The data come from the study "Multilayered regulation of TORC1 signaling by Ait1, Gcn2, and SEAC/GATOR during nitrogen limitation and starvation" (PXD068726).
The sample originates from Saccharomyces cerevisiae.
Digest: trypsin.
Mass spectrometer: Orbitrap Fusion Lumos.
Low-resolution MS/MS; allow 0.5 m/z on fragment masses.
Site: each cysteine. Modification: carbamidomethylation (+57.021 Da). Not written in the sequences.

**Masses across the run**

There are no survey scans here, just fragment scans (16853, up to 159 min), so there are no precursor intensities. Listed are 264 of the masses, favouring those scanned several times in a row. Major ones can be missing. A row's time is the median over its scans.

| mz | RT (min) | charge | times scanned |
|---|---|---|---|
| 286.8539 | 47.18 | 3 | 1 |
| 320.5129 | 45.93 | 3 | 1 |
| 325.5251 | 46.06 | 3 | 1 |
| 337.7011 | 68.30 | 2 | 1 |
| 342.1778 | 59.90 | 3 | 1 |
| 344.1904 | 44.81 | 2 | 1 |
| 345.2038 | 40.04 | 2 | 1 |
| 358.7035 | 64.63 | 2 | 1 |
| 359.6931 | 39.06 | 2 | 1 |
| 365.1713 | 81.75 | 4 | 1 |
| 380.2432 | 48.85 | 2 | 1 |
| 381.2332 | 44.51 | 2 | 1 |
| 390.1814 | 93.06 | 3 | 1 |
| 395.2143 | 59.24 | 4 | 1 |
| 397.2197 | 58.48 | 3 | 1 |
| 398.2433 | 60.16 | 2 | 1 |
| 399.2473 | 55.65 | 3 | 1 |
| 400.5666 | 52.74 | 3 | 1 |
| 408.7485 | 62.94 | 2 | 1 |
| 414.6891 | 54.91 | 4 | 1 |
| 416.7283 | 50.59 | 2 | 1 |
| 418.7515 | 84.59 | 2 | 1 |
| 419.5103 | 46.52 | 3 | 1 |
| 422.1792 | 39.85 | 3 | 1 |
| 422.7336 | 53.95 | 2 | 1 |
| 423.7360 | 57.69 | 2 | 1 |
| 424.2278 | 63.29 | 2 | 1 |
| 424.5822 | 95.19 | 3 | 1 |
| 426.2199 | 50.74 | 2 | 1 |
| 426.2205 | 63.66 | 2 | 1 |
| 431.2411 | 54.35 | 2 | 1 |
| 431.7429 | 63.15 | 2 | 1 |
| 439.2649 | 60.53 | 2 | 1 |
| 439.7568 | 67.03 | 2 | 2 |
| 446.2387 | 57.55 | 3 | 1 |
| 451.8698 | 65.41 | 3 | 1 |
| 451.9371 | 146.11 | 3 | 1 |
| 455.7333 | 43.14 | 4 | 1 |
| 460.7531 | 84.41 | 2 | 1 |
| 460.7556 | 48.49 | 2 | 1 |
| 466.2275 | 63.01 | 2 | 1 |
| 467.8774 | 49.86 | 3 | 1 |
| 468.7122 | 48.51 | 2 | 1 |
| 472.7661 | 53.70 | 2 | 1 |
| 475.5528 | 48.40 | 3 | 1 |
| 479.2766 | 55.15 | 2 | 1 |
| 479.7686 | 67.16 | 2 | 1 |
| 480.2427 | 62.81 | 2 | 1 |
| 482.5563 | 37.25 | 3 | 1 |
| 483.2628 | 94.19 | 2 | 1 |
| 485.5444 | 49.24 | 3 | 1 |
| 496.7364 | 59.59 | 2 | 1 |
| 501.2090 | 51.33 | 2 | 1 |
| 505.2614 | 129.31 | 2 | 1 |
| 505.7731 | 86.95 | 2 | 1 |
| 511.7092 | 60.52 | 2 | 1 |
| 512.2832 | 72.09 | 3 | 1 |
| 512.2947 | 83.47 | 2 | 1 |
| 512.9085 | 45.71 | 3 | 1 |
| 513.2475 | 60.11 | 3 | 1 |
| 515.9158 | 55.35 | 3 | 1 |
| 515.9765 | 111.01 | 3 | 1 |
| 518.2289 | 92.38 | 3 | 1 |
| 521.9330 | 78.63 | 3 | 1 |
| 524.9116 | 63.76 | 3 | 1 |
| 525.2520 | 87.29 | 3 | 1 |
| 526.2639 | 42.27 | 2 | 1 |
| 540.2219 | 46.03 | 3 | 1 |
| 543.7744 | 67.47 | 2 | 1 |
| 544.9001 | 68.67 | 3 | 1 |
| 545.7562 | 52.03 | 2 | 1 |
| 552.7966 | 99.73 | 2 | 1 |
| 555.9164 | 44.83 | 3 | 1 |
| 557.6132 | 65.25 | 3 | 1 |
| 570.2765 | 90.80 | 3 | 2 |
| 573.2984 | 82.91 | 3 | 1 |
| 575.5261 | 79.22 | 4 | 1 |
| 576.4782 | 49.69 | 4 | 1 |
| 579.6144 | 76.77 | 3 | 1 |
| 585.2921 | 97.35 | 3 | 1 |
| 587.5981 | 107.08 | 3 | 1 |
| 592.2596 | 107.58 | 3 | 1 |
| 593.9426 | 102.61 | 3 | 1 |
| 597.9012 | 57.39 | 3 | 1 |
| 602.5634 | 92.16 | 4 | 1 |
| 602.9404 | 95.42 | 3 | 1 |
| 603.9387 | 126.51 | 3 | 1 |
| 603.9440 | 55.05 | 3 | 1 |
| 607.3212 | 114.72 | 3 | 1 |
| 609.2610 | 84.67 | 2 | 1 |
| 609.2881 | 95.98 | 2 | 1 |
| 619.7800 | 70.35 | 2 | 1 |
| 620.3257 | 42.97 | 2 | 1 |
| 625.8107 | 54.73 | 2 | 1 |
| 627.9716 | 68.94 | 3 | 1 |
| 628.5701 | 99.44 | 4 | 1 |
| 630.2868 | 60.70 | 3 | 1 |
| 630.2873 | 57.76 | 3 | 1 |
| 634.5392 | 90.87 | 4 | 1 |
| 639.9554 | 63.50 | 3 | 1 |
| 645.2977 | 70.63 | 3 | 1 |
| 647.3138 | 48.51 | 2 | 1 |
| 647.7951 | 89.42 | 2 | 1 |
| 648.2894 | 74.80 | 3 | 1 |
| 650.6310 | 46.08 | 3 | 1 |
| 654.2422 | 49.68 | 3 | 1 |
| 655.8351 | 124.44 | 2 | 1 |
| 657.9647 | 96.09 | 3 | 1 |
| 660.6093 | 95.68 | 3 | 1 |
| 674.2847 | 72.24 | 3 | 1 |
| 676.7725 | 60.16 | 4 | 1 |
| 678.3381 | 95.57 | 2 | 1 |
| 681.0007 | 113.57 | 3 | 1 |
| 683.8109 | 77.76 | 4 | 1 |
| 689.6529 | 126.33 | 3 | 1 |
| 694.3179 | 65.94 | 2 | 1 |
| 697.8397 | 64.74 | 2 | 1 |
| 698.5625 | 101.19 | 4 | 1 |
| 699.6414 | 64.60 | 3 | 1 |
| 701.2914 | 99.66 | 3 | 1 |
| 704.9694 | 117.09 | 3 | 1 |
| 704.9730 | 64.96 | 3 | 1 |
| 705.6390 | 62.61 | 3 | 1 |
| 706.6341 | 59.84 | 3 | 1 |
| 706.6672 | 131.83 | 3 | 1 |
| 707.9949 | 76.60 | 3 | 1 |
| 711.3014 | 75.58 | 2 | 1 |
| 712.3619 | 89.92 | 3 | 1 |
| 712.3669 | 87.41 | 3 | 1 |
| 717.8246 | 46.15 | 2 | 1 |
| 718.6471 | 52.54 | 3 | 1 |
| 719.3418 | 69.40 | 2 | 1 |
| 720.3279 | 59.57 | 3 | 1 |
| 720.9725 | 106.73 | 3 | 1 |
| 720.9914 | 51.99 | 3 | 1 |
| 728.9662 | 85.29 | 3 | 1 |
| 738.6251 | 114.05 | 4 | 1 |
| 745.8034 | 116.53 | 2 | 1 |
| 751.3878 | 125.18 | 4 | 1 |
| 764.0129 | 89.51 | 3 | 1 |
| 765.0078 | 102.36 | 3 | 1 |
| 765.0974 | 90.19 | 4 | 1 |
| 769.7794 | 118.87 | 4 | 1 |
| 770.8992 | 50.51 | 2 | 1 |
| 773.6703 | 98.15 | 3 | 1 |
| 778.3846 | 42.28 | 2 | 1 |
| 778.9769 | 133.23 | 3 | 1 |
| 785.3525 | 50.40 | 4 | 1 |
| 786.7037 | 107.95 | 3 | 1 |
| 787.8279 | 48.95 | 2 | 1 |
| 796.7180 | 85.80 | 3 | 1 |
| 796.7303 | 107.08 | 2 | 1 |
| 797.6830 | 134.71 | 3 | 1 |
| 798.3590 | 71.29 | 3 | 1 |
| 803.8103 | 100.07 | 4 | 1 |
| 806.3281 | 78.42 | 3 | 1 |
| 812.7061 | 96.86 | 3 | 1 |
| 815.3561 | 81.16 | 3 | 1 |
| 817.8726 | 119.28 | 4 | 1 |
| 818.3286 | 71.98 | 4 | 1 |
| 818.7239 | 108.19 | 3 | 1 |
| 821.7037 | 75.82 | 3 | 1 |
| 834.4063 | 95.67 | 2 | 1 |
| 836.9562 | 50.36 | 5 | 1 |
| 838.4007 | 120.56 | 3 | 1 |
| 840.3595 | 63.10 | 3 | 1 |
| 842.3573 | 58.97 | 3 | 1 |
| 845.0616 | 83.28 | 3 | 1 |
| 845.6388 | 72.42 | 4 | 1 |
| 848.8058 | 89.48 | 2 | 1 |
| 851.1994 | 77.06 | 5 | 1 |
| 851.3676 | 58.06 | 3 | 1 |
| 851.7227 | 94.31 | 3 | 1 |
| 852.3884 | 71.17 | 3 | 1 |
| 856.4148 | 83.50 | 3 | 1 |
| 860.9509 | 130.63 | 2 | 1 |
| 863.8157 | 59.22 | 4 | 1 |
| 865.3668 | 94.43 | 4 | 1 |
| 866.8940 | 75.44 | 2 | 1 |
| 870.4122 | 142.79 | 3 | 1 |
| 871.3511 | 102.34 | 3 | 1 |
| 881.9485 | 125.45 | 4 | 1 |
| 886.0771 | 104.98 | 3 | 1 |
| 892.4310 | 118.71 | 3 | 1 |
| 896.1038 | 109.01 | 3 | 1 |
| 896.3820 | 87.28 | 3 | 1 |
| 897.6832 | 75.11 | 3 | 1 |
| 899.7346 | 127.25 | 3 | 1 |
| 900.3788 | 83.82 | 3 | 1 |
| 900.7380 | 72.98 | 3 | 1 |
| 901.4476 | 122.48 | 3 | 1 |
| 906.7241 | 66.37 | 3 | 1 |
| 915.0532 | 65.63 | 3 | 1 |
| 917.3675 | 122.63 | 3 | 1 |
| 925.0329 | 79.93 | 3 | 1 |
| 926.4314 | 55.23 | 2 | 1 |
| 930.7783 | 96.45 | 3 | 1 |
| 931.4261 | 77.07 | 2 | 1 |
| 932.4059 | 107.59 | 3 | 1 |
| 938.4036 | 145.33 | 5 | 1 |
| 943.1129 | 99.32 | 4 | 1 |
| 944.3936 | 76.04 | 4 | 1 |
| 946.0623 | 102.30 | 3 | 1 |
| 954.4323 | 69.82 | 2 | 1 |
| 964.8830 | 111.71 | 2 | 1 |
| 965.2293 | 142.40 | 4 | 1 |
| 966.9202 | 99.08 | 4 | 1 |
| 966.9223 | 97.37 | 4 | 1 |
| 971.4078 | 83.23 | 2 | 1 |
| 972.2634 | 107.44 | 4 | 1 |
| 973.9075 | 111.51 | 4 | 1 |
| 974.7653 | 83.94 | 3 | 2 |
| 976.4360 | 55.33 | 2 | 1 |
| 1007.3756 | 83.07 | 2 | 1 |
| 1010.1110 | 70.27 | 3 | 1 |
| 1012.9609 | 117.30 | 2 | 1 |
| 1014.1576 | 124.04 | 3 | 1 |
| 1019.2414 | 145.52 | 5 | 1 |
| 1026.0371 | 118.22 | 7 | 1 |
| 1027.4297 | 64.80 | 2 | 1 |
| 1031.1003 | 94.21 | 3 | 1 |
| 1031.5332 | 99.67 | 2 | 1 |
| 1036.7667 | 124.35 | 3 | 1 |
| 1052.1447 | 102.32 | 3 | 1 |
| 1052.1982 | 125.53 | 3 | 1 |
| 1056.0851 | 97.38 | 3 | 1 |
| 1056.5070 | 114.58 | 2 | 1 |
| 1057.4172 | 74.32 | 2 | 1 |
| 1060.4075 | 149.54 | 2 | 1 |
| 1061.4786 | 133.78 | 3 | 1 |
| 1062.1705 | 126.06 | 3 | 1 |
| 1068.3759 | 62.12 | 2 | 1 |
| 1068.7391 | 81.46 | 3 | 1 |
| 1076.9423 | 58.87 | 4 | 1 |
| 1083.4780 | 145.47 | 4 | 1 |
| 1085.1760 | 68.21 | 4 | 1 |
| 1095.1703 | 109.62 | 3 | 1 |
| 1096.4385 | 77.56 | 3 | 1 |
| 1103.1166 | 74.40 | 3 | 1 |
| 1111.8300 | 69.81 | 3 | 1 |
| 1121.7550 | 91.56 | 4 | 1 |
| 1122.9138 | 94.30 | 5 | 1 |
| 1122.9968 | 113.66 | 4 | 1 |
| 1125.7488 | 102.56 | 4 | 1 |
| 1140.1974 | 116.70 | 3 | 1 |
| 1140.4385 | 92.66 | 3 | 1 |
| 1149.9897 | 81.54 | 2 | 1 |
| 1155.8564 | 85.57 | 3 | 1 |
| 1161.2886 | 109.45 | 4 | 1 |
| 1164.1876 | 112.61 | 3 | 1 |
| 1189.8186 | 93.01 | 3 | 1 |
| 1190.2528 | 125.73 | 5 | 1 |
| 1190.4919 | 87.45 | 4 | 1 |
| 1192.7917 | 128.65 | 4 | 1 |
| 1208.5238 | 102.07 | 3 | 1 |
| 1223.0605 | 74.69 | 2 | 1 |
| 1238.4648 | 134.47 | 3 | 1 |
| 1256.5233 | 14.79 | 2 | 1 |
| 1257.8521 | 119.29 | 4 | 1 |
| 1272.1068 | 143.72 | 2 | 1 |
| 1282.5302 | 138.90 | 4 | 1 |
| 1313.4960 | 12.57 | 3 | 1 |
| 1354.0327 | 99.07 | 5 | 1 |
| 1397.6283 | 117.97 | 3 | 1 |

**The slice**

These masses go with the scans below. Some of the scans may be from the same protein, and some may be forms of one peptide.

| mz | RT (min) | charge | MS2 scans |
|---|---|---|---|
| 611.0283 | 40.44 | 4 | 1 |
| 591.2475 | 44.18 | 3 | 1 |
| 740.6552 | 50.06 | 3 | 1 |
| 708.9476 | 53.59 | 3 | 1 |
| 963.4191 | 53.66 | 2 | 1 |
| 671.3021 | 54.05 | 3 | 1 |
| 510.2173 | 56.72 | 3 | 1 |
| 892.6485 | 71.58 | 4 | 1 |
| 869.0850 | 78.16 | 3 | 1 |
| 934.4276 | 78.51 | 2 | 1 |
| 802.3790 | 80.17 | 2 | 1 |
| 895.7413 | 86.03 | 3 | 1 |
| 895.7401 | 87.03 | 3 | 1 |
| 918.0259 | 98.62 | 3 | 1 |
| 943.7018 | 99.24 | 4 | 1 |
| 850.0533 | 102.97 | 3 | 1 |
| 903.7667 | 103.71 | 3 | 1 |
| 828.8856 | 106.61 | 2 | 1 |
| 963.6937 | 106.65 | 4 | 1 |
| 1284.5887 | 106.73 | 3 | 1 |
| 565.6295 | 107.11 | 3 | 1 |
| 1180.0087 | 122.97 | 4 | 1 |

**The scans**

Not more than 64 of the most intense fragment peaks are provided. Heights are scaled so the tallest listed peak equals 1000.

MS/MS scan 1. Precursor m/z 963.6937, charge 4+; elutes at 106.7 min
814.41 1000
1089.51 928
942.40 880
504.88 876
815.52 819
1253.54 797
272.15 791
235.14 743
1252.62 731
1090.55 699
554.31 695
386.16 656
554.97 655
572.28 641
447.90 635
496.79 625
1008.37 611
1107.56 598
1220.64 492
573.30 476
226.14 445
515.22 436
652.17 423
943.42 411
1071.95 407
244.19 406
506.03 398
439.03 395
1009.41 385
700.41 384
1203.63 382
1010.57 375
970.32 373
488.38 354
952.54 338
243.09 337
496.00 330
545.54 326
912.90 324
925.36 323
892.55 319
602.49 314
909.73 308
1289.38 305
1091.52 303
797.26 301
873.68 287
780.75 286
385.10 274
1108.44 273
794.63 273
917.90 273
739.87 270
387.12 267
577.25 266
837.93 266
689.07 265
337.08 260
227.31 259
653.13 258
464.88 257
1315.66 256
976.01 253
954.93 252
Peptide: HPTSTQNQNVLLNEQFS(+79.97)PNNQQYFQNQGENPR (secure, 99%)
Peak identities: {"272.15": "y2", "386.16": "y3", "515.22": "y4", "572.28": "y5", "700.41": "y6", "814.41": "y7", "942.40": "y8", "1089.51": "y9", "1252.62": "y10", "235.14": "b2", "447.90": "b8++", "1008.37": "b9", "504.88": "b9++", "1107.56": "b10", "1220.64": "b11", "1315.66": "b12-H2O", "554.31": "b10++ or y5-H2O", "943.42": "y8 M+1", "1009.41": "b9 M+1", "1090.55": "y9 M+1", "1108.44": "b10 M+1"}

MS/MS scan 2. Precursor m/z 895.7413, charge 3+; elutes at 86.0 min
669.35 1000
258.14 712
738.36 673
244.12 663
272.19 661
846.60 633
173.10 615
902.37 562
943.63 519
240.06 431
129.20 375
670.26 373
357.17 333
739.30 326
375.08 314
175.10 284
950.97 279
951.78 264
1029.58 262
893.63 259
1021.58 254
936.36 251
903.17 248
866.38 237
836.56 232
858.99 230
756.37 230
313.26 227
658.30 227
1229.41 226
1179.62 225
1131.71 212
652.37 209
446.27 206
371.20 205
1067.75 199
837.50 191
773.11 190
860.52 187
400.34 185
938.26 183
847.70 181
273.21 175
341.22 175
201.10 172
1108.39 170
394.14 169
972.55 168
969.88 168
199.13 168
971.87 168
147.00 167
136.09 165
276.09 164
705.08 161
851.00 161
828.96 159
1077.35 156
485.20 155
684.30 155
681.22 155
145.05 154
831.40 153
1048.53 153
Peptide: SSTVTAGT(+79.97)PSSSSSIQYKS(+79.97)PSNVPR (uncertain, 60%) or SSTVTAGTPS(+79.97)SSSSIQYKS(+79.97)PSNVPR (outside chance, 5%) or SSTVT(+79.97)AGTPSSSSSIQYKS(+79.97)PSNVPR (outside chance, 5%)
Positional isomers that this scan does not fully resolve.
Peak identities (first sequence): {"272.19": "y2", "371.20": "y3", "485.20": "y4", "669.35": "y6", "858.99": "y15++", "902.37": "y16++", "950.97": "y17++", "276.09": "b3", "375.08": "b4", "652.37": "y6-NH3", "738.36": "y7-H3PO4", "1029.58": "y9-H3PO4", "258.14": "b3-H2O", "357.17": "b4-H2O", "1048.53": "b20-H2O++", "147.00": "a2", "175.10": "y1 or b2", "136.09": "immonium Y", "670.26": "y6 M+1", "739.30": "y7-H3PO4 M+1"}

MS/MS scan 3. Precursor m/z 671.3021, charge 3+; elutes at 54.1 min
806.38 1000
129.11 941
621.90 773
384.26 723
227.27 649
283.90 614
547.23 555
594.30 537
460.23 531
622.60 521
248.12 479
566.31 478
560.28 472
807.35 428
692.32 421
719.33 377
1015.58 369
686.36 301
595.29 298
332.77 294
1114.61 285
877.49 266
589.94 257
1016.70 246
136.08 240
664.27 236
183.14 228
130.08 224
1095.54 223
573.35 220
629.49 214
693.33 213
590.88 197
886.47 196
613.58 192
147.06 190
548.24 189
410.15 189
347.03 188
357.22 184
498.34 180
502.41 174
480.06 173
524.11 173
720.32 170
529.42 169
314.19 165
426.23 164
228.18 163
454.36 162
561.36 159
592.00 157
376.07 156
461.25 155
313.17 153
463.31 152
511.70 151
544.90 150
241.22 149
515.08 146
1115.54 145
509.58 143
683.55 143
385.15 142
Peptide: RSAS(+79.97)PINTNNASGDSPDTK (probable, 85%) or RS(+79.97)ASPINTNNASGDSPDTK (outside chance, 10%)
Positional isomers that this scan does not fully resolve.
Peak identities (first sequence): {"147.06": "y1", "248.12": "y2", "460.23": "y4", "547.23": "y5", "719.33": "y7", "877.49": "y9", "692.32": "b6", "454.36": "b8++", "511.70": "b9++", "384.26": "b4-H3PO4", "241.22": "b5-H3PO4++", "594.30": "b6-H3PO4", "502.41": "b9-H2O++", "129.11": "a1 or y1-H2O", "806.38": "y8 or b7", "385.15": "b4-H3PO4 M+1", "461.25": "y4 M+1", "548.24": "y5 M+1", "693.33": "b6 M+1", "720.32": "y7 M+1"}

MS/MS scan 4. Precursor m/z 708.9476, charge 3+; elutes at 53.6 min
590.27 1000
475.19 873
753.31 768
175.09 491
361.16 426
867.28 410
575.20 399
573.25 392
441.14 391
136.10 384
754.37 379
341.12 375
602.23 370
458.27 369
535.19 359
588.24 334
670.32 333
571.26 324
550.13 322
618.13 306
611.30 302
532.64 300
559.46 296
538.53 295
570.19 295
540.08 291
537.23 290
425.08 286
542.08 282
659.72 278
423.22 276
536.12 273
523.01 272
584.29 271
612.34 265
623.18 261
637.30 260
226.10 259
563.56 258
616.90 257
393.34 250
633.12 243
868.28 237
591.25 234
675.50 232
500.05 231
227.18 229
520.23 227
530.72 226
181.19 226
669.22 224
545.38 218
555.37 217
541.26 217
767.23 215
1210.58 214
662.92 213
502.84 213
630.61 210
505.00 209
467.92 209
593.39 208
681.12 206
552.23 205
Peptide: ENDDNVNNGGDNNYDNGER (secure, 99%)
Peak identities: {"175.09": "y1", "361.16": "y3", "181.19": "y3++", "475.19": "y4", "590.27": "y5", "753.31": "y6", "867.28": "y7", "1210.58": "y11", "662.92": "y12++", "588.24": "b5", "226.10": "b2-H2O", "341.12": "b3-H2O", "570.19": "b5-H2O", "669.22": "b6-H2O", "136.10": "immonium Y", "591.25": "y5 M+1", "754.37": "y6 M+1", "868.28": "y7 M+1"}

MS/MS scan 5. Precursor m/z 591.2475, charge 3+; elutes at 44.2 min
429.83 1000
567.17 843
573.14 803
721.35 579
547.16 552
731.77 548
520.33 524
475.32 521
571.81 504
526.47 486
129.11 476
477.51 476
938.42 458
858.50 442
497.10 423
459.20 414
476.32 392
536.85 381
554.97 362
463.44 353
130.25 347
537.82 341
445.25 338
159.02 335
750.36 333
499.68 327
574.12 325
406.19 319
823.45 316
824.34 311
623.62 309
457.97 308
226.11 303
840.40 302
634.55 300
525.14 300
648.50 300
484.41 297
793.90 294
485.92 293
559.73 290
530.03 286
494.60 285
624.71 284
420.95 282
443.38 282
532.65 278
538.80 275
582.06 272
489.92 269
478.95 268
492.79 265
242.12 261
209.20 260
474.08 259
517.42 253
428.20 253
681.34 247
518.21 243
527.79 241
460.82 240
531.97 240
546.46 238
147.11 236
Peptide: ADS(+79.97)GDTSSIHSSANNTK (probable, 95%)
Peak identities: {"147.11": "y1", "547.16": "y5", "634.55": "y6", "721.35": "y7", "858.50": "y8", "429.83": "y8++", "530.03": "y10++", "681.34": "y13++", "457.97": "b9++", "526.47": "b10++", "420.95": "y8-H2O++", "428.20": "b5-H3PO4", "517.42": "b10-H2O++", "159.02": "a2"}

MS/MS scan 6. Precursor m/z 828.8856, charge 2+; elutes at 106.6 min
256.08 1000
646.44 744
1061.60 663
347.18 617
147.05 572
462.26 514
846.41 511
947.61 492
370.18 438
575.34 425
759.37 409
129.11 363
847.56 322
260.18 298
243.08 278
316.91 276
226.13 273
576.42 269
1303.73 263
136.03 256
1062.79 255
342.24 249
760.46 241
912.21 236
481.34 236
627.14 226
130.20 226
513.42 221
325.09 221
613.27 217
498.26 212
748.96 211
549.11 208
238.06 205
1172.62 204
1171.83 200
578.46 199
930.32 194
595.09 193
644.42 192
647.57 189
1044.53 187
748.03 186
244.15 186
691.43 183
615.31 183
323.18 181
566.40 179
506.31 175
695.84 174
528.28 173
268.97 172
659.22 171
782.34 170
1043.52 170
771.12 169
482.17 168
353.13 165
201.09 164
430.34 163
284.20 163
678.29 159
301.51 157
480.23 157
Peptide: S(+79.97)ADNQNTSLALDSLK (secure, 99%)
Peak identities: {"147.05": "y1", "260.18": "y2", "347.18": "y3", "462.26": "y4", "575.34": "y5", "646.44": "y6", "759.37": "y7", "846.41": "y8", "947.61": "y9", "1061.60": "y10", "1303.73": "y12", "129.11": "y1-H2O", "1043.52": "y10-H2O", "1044.53": "y10-NH3", "1172.62": "y11-NH3", "256.08": "b3-H3PO4", "370.18": "b4-H3PO4", "498.26": "b5-H3PO4", "647.57": "y6 M+1", "760.46": "y7 M+1", "847.56": "y8 M+1", "1062.79": "y10 M+1"}

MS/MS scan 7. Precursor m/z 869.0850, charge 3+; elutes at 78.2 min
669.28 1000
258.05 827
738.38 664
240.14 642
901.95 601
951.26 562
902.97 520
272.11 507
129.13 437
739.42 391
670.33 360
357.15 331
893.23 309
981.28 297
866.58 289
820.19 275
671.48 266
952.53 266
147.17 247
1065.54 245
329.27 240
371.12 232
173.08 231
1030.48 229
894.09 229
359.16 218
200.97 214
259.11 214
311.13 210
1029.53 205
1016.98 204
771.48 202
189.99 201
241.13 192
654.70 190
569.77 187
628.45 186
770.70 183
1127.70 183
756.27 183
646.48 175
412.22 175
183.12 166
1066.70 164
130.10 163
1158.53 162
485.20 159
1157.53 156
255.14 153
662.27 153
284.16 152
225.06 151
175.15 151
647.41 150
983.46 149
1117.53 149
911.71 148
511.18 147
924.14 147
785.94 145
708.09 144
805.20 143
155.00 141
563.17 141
Peptide: SSTVTAGTPSSSSSIQYKS(+79.97)PSNVPR (probable, 85%)
Peak identities: {"272.11": "y2", "371.12": "y3", "485.20": "y4", "669.28": "y6", "1127.70": "y9", "951.26": "y17++", "1065.54": "y20++", "255.14": "y2-NH3", "738.38": "y7-H3PO4", "1029.53": "y9-H3PO4", "1157.53": "y10-H3PO4", "952.53": "y18-H3PO4++", "258.05": "b3-H2O", "357.15": "b4-H2O", "1158.53": "b23-H2O++", "175.15": "y1 or b2", "628.45": "y10++ or y17-H2O+++", "901.95": "y17-H3PO4++ or y16++", "670.33": "y6 M+1", "739.42": "y7-H3PO4 M+1"}

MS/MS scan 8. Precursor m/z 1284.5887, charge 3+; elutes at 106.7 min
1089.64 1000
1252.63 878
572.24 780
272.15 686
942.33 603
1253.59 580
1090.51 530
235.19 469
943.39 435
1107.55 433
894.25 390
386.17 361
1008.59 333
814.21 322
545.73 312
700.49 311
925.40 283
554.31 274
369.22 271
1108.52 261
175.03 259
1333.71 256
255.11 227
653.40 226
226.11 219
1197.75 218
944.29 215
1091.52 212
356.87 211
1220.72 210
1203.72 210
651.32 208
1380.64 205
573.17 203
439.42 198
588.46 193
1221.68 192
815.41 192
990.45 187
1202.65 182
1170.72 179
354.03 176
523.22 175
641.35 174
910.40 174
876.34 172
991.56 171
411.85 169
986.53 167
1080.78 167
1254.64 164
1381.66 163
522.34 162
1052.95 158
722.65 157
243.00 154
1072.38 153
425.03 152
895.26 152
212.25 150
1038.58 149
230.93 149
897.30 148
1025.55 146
Same neutral mass as scan 1, in a different charge state and at about the same time. The peaks in common include that scan's y2, y3, y5, y6, y7, y8, y9 and y10.
Peptide: HPTSTQNQNVLLNEQFS(+79.97)PNNQQYFQNQGENPR (secure, 99%)
Peak identities: {"175.03": "y1", "272.15": "y2", "386.17": "y3", "572.24": "y5", "700.49": "y6", "814.21": "y7", "942.33": "y8", "1089.64": "y9", "1252.63": "y10", "1380.64": "y11", "235.19": "b2", "212.25": "b4++", "894.25": "b8", "1008.59": "b9", "1107.55": "b10", "1220.72": "b11", "1333.71": "b12", "255.11": "y2-NH3", "369.22": "y3-NH3", "925.40": "y8-NH3", "1072.38": "y9-NH3", "1025.55": "y17-H3PO4++", "876.34": "b8-H2O", "990.45": "b9-H2O", "1202.65": "b11-H2O", "554.31": "b10++ or y5-H2O", "573.17": "y5 M+1", "815.41": "y7 M+1", "895.26": "b8 M+1", "943.39": "y8 M+1", "1090.51": "y9 M+1", "1108.52": "b10 M+1", "1221.68": "b11 M+1", "1253.59": "y10 M+1", "1381.66": "y11 M+1"}

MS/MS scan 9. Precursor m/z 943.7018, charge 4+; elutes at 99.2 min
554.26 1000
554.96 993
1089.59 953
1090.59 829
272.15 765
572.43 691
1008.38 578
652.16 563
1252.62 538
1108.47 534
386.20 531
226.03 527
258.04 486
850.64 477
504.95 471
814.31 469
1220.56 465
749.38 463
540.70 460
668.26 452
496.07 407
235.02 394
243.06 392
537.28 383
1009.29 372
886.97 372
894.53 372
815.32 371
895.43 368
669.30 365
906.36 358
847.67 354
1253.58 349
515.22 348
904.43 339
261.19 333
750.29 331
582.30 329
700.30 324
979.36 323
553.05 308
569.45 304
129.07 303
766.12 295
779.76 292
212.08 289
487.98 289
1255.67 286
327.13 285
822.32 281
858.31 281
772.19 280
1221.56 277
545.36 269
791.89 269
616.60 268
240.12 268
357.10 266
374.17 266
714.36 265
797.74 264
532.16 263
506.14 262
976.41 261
Compared with scan 8, this peptide measures about 79.97 Da lighter. The peaks in common include scan 8's b11, y2, y3, y5, y6, y7, y9 and y10.
Peptide: HPTSTQNQNVLLNEQFSPNNQQYFQNQGENPR (secure, 99%)
Peak identities: {"272.15": "y2", "386.20": "y3", "515.22": "y4", "572.43": "y5", "700.30": "y6", "814.31": "y7", "1089.59": "y9", "1252.62": "y10", "235.02": "b2", "212.08": "b4++", "652.16": "b6", "327.13": "b6++", "766.12": "b7", "894.53": "b8", "1008.38": "b9", "504.95": "b9++", "1220.56": "b11", "545.36": "y9++ or b10-H2O++", "1009.29": "b9 M+1", "1090.59": "y9 M+1", "1221.56": "b11 M+1", "1253.58": "y10 M+1"}

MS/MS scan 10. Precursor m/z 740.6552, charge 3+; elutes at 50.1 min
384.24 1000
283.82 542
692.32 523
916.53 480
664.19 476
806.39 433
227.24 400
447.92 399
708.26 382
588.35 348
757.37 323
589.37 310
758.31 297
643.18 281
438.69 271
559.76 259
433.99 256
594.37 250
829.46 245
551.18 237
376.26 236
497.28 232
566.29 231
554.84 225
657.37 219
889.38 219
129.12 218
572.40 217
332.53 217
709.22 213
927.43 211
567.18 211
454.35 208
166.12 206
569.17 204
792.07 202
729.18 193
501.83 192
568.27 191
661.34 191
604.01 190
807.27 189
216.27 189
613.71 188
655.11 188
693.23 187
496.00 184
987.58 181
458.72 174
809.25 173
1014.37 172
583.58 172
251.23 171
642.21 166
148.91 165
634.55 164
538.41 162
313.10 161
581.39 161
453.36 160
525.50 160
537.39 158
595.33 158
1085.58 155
Compared with scan 3, the neutral mass is about 208.06 Da heavier. The peaks in common include scan 3's b6 and b8++. Moved by the same mass: scan 3's y7 to 927.43 (y8 here), y9 to 1085.58 (y10 here).
Peptide: RSAS(+79.97)PINTNNASGDS(+79.97)PDTKK (probable, 85%) or RS(+79.97)ASPINTNNASGDS(+79.97)PDTKK (outside chance, 10%)
Positional isomers that this scan does not fully resolve.
Peak identities (first sequence): {"376.26": "y3", "588.35": "y5", "927.43": "y8", "1014.37": "y9", "1085.58": "y10", "438.69": "y12+++", "692.32": "b6", "806.39": "b7", "454.35": "b8++", "604.01": "b11++", "829.46": "y8-H3PO4", "916.53": "y9-H3PO4", "987.58": "y10-H3PO4", "384.24": "b4-H3PO4", "594.37": "b6-H3PO4", "889.38": "b8-H2O", "554.84": "b11-H3PO4++", "129.12": "a1 or y1-H2O", "657.37": "y6-H3PO4 or y12++", "708.26": "parent-H3PO4+++", "693.23": "b6 M+1", "807.27": "b7 M+1"}

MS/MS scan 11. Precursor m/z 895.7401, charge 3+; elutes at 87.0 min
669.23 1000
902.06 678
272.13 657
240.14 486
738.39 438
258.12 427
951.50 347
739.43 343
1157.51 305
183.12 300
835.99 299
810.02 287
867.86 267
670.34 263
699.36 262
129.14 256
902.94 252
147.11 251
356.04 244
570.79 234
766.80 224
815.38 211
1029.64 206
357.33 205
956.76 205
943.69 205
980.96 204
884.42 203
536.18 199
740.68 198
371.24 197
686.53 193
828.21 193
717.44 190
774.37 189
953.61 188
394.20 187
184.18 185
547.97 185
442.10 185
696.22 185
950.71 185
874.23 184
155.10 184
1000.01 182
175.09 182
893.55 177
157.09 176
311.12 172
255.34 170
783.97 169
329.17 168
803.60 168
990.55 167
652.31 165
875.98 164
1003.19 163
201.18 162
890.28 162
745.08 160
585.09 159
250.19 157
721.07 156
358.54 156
Peptide: SS(+79.97)TVTAGTPSSSSSIQYKS(+79.97)PSNVPR (outside chance, 30%) or S(+79.97)STVTAGTPSSSSSIQYKS(+79.97)PSNVPR (outside chance, 25%) or SST(+79.97)VTAGTPSSSSSIQYKS(+79.97)PSNVPR (outside chance, 5%)
Positional isomers that this scan does not fully resolve.
Peak identities (first sequence): {"175.09": "y1", "272.13": "y2", "371.24": "y3", "669.23": "y6", "815.38": "y14++", "356.04": "b3", "652.31": "y6-NH3", "738.39": "y7-H3PO4", "1157.51": "y10-H3PO4", "810.02": "y15-H3PO4++", "980.96": "y19-H3PO4++", "258.12": "b3-H3PO4", "1000.01": "b19-H2O++", "157.09": "y1-H2O or b2-H3PO4", "902.06": "y17-H3PO4++ or y16++", "670.34": "y6 M+1"}

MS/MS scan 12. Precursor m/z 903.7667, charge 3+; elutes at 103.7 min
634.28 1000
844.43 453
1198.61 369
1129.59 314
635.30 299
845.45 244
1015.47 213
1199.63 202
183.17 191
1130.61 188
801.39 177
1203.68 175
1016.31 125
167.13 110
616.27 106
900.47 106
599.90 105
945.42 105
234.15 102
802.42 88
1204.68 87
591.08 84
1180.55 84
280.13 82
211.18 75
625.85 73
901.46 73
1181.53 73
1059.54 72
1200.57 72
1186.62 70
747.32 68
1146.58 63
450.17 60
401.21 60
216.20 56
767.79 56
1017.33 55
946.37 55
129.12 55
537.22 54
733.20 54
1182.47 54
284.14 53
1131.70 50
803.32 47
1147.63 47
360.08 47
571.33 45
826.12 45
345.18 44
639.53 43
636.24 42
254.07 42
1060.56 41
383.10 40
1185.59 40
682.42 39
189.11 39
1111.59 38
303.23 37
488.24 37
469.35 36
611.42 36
Peptide: STLLRDDVDNS(+79.97)PLGSNTPLPSSESK (secure, 99%)
Peak identities: {"234.15": "y2", "450.17": "y4", "537.22": "y5", "634.28": "y6", "747.32": "y7", "844.43": "y8", "945.42": "y9", "1059.54": "y10", "1146.58": "y11", "1203.68": "y12", "189.11": "b2", "571.33": "b5", "801.39": "b7", "401.21": "b7++", "900.47": "b8", "1015.47": "b9", "1129.59": "b10", "129.12": "y1-H2O", "216.20": "y2-H2O", "345.18": "y3-H2O", "616.27": "y6-H2O", "1185.59": "y12-H2O", "284.14": "b3-H2O", "1111.59": "b10-H2O", "1198.61": "b11-H3PO4", "599.90": "b11-H3PO4++", "635.30": "y6 M+1", "802.42": "b7 M+1", "845.45": "y8 M+1", "901.46": "b8 M+1", "946.37": "y9 M+1", "1016.31": "b9 M+1", "1060.56": "y10 M+1", "1147.63": "y11 M+1", "1199.63": "b11-H3PO4 M+1"}

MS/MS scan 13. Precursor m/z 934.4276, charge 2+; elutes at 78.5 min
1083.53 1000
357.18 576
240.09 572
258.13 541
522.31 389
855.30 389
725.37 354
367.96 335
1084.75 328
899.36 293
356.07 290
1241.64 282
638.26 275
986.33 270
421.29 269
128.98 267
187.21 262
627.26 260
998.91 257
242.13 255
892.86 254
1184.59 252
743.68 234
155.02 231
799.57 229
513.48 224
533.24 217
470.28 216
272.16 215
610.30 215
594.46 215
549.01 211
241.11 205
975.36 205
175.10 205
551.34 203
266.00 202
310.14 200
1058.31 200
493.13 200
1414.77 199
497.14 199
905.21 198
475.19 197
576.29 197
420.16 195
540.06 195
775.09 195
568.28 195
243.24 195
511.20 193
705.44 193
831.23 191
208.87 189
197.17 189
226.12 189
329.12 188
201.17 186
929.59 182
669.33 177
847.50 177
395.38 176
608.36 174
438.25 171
Peptide: SST(+79.97)VTAGTPSSSSSIQYK (uncertain, 55%) or SSTVT(+79.97)AGTPSSSSSIQYK (outside chance, 30%) or S(+79.97)STVTAGTPSSSSSIQYK (outside chance, 5%) or SS(+79.97)TVTAGTPSSSSSIQYK (outside chance, 5%)
Positional isomers that this scan does not fully resolve.
Peak identities (first sequence): {"310.14": "y2", "438.25": "y3", "551.34": "y4", "638.26": "y5", "725.37": "y6", "899.36": "y8", "986.33": "y9", "1083.53": "y10", "1184.59": "y11", "1241.64": "y12", "847.50": "y16++", "175.10": "b2", "356.07": "b3", "627.26": "b6", "420.16": "y3-H2O", "421.29": "y3-NH3", "258.13": "b3-H3PO4", "357.18": "b4-H3PO4", "533.24": "y4-H2O or y10-H2O++"}

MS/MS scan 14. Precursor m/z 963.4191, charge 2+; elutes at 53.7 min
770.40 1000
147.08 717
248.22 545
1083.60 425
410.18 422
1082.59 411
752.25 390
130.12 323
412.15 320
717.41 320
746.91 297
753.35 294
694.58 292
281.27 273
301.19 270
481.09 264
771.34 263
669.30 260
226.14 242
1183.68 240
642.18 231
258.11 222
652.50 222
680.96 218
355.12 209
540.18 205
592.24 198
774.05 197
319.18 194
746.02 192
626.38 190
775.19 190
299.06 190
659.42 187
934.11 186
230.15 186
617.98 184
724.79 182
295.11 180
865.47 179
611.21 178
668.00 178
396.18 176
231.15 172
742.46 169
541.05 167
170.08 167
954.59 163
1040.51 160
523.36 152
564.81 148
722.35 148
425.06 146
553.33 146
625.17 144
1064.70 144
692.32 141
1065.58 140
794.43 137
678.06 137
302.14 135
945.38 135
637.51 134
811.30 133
Peptide: KPENAETPSQTS(+79.97)QEATQ (probable, 95%)
Peak identities: {"147.08": "y1", "248.22": "y2", "319.18": "y3", "226.14": "b2", "355.12": "b3", "540.18": "b5", "669.30": "b6", "770.40": "b7", "1082.59": "b10", "1183.68": "b11", "230.15": "y2-H2O", "301.19": "y3-H2O", "523.36": "b5-NH3", "742.46": "a7", "771.34": "b7 M+1"}

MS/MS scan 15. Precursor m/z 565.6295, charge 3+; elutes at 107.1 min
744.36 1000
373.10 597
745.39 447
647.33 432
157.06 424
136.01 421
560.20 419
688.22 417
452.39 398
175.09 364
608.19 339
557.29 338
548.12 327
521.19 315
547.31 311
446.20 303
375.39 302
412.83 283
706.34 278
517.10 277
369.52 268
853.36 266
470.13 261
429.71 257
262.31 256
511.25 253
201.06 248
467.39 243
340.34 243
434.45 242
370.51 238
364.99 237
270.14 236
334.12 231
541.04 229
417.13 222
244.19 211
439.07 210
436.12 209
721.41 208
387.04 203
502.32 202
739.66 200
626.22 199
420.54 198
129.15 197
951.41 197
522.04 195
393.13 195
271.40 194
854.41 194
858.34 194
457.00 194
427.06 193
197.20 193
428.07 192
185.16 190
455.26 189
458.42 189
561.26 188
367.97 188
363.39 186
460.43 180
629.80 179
Peptide: RLSISS(+79.97)LNPSNALSR (uncertain, 60%) or RLSIS(+79.97)SLNPSNALSR (outside chance, 25%) or RLS(+79.97)ISSLNPSNALSR (outside chance, 10%)
Positional isomers that this scan does not fully resolve.
Peak identities (first sequence): {"175.09": "y1", "375.39": "y3", "446.20": "y4", "560.20": "y5", "647.33": "y6", "744.36": "y7", "373.10": "y7++", "858.34": "y8", "429.71": "y8++", "270.14": "b2", "557.29": "b5", "951.41": "b8", "157.06": "y1-H2O", "706.34": "b6-H2O", "467.39": "b8-H2O++", "129.15": "a1", "561.26": "y5 M+1", "745.39": "y7 M+1"}

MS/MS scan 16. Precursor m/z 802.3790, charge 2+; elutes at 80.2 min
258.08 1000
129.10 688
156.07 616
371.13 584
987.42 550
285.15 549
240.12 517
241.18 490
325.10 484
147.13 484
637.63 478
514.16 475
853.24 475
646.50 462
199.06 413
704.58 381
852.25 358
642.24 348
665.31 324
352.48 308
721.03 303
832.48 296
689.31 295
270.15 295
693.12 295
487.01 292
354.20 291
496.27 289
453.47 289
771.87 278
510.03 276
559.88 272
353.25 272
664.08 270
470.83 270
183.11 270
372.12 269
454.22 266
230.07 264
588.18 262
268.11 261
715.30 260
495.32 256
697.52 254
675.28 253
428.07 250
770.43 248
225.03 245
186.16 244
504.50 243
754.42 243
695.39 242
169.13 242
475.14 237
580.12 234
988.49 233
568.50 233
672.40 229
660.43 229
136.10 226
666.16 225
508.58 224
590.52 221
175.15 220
Peptide: EQLIST(+79.97)PIKDNEH (favoured, 80%) or EQLIS(+79.97)TPIKDNEH (outside chance, 15%)
Positional isomers that this scan does not fully resolve.
Peak identities (first sequence): {"156.07": "y1", "285.15": "y2", "514.16": "y4", "642.24": "y5", "852.25": "y7", "258.08": "b2", "371.13": "b3", "660.43": "b11++", "240.12": "b2-H2O", "354.20": "b3-NH3", "230.07": "a2"}

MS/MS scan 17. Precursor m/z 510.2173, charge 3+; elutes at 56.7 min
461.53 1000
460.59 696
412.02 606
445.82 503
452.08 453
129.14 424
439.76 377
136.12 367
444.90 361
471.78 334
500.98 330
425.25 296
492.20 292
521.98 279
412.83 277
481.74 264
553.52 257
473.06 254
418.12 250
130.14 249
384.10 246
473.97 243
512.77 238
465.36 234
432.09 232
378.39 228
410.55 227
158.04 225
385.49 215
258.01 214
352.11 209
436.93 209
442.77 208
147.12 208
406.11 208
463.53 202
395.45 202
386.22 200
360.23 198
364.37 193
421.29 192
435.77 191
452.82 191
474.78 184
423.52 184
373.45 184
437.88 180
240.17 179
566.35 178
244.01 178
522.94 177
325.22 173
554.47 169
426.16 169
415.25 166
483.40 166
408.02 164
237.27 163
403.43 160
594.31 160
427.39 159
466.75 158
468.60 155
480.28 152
Peptide: not identified

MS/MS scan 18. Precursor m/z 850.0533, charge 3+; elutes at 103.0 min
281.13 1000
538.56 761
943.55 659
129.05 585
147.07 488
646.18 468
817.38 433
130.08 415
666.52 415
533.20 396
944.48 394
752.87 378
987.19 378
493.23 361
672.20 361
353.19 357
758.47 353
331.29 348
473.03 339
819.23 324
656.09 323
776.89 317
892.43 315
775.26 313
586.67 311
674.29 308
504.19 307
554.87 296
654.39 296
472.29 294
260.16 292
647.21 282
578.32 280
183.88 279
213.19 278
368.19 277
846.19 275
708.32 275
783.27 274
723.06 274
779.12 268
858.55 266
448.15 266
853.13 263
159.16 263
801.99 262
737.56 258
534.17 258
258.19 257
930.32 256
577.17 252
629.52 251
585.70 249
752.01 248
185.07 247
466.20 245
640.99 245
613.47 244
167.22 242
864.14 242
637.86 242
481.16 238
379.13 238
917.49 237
Peptide: S(+79.97)PNSNLAGHQSMADNPAELSDALK at M+1 (probable, 85%) or SPNS(+79.97)NLAGHQSMADNPAELSDALK at M+1 (outside chance, 10%)
Positional isomers that this scan does not fully resolve.
Peak identities (first sequence): {"147.07": "y1", "260.16": "y2", "331.29": "y3", "533.20": "y5", "646.18": "y6", "775.26": "y7", "846.19": "y8", "943.55": "y9", "472.29": "y9++", "864.14": "y16++", "892.43": "y17++", "379.13": "b3", "466.20": "b4", "129.05": "y1-H2O", "281.13": "b3-H3PO4", "368.19": "b4-H3PO4", "448.15": "b4-H2O", "930.32": "a9", "817.38": "parent-H3PO4+++", "944.48": "y9 M+1"}

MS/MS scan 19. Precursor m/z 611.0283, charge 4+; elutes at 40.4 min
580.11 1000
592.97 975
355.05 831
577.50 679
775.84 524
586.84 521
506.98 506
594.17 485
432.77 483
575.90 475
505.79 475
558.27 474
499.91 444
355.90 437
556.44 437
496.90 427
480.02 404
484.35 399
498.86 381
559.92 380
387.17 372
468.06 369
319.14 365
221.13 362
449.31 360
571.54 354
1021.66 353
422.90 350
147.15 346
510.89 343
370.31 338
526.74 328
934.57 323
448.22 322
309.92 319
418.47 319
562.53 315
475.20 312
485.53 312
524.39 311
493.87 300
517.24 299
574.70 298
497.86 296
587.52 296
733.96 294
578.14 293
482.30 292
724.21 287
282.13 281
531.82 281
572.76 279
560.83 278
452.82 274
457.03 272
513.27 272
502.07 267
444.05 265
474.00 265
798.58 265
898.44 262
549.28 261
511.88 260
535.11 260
Peptide: VNRADS(+79.97)GDTSSIHSSANNTKGDK (uncertain, 55%) or VNRADSGDT(+79.97)SSIHSSANNTKGDK (outside chance, 20%) or VNRADSGDTS(+79.97)SIHSSANNTKGDK (outside chance, 10%) or VNRADSGDTSS(+79.97)IHSSANNTKGDK (outside chance, 10%)
Positional isomers that this scan does not fully resolve.
Peak identities (first sequence): {"147.15": "y1", "319.14": "y3", "934.57": "y9", "1021.66": "y10", "580.11": "y11++", "387.17": "y11+++", "370.31": "b3", "221.13": "b4++", "448.22": "b8++", "498.86": "b9++", "898.44": "b9-H3PO4 or b18-H3PO4++", "586.84": "parent-H3PO4++++"}

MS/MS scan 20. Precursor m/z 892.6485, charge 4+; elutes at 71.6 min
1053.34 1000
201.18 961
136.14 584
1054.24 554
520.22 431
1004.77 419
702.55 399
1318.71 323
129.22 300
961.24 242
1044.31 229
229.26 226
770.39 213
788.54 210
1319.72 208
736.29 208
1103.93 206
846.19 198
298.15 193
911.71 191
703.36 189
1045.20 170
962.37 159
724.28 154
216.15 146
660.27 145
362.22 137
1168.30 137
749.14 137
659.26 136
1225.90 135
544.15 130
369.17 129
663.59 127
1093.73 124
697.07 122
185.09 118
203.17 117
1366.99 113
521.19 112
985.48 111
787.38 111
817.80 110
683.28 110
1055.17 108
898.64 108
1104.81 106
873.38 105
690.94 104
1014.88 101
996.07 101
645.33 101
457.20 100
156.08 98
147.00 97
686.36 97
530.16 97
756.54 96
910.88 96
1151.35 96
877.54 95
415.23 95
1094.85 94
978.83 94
Peptide: DIS(+79.97)ANTTTSFDETPSTEDEKPKSEGAEEESKK (outside chance, 30%) or DISANTTTS(+79.97)FDETPSTEDEKPKSEGAEEESKK (outside chance, 25%) or DISANTTT(+79.97)SFDETPSTEDEKPKSEGAEEESKK (outside chance, 15%) or DISANTTTSFDET(+79.97)PSTEDEKPKSEGAEEESKK (outside chance, 15%)
Positional isomers that this scan does not fully resolve.
Peak identities (first sequence): {"147.00": "y1", "362.22": "y3", "749.14": "y6", "877.54": "y8", "1093.73": "y10", "1318.71": "y12", "788.54": "y14++", "846.19": "y15++", "961.24": "y17++", "1004.77": "y18++", "1053.34": "y19++", "702.55": "y19+++", "1103.93": "y20++", "736.29": "y20+++", "1168.30": "y21++", "1225.90": "y22++", "229.26": "b2", "298.15": "b3-H3PO4", "369.17": "b4-H3PO4", "873.38": "b9-H3PO4", "201.18": "a2", "910.88": "y16++ or b25-H2O+++", "1094.85": "y10 M+1", "1319.72": "y12 M+1"}

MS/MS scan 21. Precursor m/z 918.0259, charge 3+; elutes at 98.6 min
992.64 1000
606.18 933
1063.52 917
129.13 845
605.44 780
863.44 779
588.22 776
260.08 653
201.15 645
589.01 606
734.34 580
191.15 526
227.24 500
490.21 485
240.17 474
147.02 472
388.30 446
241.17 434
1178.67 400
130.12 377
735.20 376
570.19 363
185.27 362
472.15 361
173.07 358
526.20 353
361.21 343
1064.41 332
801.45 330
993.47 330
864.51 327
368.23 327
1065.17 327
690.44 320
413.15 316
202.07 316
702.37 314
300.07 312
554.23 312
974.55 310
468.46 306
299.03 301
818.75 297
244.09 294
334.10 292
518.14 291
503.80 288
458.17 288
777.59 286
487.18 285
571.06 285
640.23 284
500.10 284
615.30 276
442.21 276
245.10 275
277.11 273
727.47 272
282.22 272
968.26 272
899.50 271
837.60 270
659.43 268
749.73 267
Peptide: SMDSNAIAEEQDS(+79.97)DDAEEEDETLK at M+1 (probable, 95%)
Peak identities: {"147.02": "y1", "260.08": "y2", "361.21": "y3", "490.21": "y4", "605.44": "y5", "734.34": "y6", "863.44": "y7", "992.64": "y8", "1063.52": "y9", "1178.67": "y10", "334.10": "b3", "606.18": "b6", "129.13": "y1-H2O", "968.26": "y17-H3PO4++", "518.14": "b5-NH3", "191.15": "a2", "864.51": "y7 M+1", "993.47": "y8 M+1", "1064.41": "y9 M+1"}

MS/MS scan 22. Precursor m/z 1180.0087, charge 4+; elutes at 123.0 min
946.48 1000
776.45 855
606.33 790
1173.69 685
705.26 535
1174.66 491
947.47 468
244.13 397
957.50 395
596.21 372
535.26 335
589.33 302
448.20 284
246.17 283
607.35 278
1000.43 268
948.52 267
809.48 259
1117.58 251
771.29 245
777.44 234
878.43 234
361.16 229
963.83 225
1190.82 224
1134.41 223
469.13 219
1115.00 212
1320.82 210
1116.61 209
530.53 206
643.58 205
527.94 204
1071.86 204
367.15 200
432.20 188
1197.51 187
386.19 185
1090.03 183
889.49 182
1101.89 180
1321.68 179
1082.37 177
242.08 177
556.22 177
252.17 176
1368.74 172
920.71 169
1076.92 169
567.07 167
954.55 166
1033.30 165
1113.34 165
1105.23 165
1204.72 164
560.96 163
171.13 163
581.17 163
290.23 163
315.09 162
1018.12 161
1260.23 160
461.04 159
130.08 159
Peptide: unassigned

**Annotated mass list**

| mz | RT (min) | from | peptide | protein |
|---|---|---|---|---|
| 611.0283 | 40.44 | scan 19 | VNRADS(+79.97)GDTSSIHSSANNTKGDK (site uncertain) | VPS74 |
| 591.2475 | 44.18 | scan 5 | ADS(+79.97)GDTSSIHSSANNTK | VPS74 |
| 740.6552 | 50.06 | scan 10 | RSAS(+79.97)PINTNNASGDS(+79.97)PDTKK (site uncertain) | OAF1 |
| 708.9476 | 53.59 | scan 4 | ENDDNVNNGGDNNYDNGER | IML1 |
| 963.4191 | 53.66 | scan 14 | KPENAETPSQTS(+79.97)QEATQ | ERG6 |
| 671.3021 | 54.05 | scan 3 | RSAS(+79.97)PINTNNASGDSPDTK (site uncertain) | OAF1 |
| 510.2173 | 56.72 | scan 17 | unlabelled | - |
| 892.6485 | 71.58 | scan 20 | DIS(+79.97)ANTTTSFDETPSTEDEKPKSEGAEEESKK (site uncertain) | YPR148C |
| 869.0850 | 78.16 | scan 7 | SSTVTAGTPSSSSSIQYKS(+79.97)PSNVPR | KIC1 |
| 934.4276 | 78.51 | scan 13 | SST(+79.97)VTAGTPSSSSSIQYK (site uncertain) | KIC1 |
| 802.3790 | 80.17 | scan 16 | EQLIST(+79.97)PIKDNEH (site uncertain) | KIC1 |
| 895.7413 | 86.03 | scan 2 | SSTVTAGT(+79.97)PSSSSSIQYKS(+79.97)PSNVPR (uncertain) | KIC1, if the peptide is right |
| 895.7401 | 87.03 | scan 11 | SS(+79.97)TVTAGTPSSSSSIQYKS(+79.97)PSNVPR (only a guess) | KIC1, if the peptide is right |
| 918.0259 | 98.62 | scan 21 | SMDSNAIAEEQDS(+79.97)DDAEEEDETLK at M+1 | ATG1 |
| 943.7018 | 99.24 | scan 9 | HPTSTQNQNVLLNEQFSPNNQQYFQNQGENPR | ATG1 |
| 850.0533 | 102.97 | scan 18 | S(+79.97)PNSNLAGHQSMADNPAELSDALK at M+1 (site uncertain) | ATG1 |
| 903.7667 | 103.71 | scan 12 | STLLRDDVDNS(+79.97)PLGSNTPLPSSESK | IML1 |
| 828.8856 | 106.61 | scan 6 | S(+79.97)ADNQNTSLALDSLK | IML1 |
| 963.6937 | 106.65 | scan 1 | HPTSTQNQNVLLNEQFS(+79.97)PNNQQYFQNQGENPR | ATG1 |
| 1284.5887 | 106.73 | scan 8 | HPTSTQNQNVLLNEQFS(+79.97)PNNQQYFQNQGENPR | ATG1 |
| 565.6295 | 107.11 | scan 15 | RLSISS(+79.97)LNPSNALSR (site uncertain) | ATG1 |
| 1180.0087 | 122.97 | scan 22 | unlabelled | - |

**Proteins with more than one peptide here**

- Scans 1, 8, 9, 15, 18 and 21: 4 peptides of Serine/threonine-protein kinase ATG1 (ATG1, P53104). These scans cover residues 365-388, 458-489, 513-527 and 635-658 of its 897 residues.
- Scans 3 and 10: 2 peptides of Oleate-activated transcription factor 1 (OAF1, P39720). These scans cover residues 141-160 of its 1047 residues.
- Scans 4, 6 and 12: 3 peptides of Vacuolar membrane-associated protein IML1 (IML1, P47170). These scans cover residues 70-88, 680-694 and 727-751 of its 1584 residues.
- Scans 5 and 19: 2 peptides of Vacuolar protein sorting-associated protein 74 (VPS74, Q06385). These scans cover residues 9-31 of its 345 residues.
- Scans 7, 13 and 16: 3 peptides of Serine/threonine-protein kinase KIC1 (KIC1, P38692). These scans cover residues 618-642 and 1068-1080 of its 1080 residues. Scans 2 and 11 may belong here too.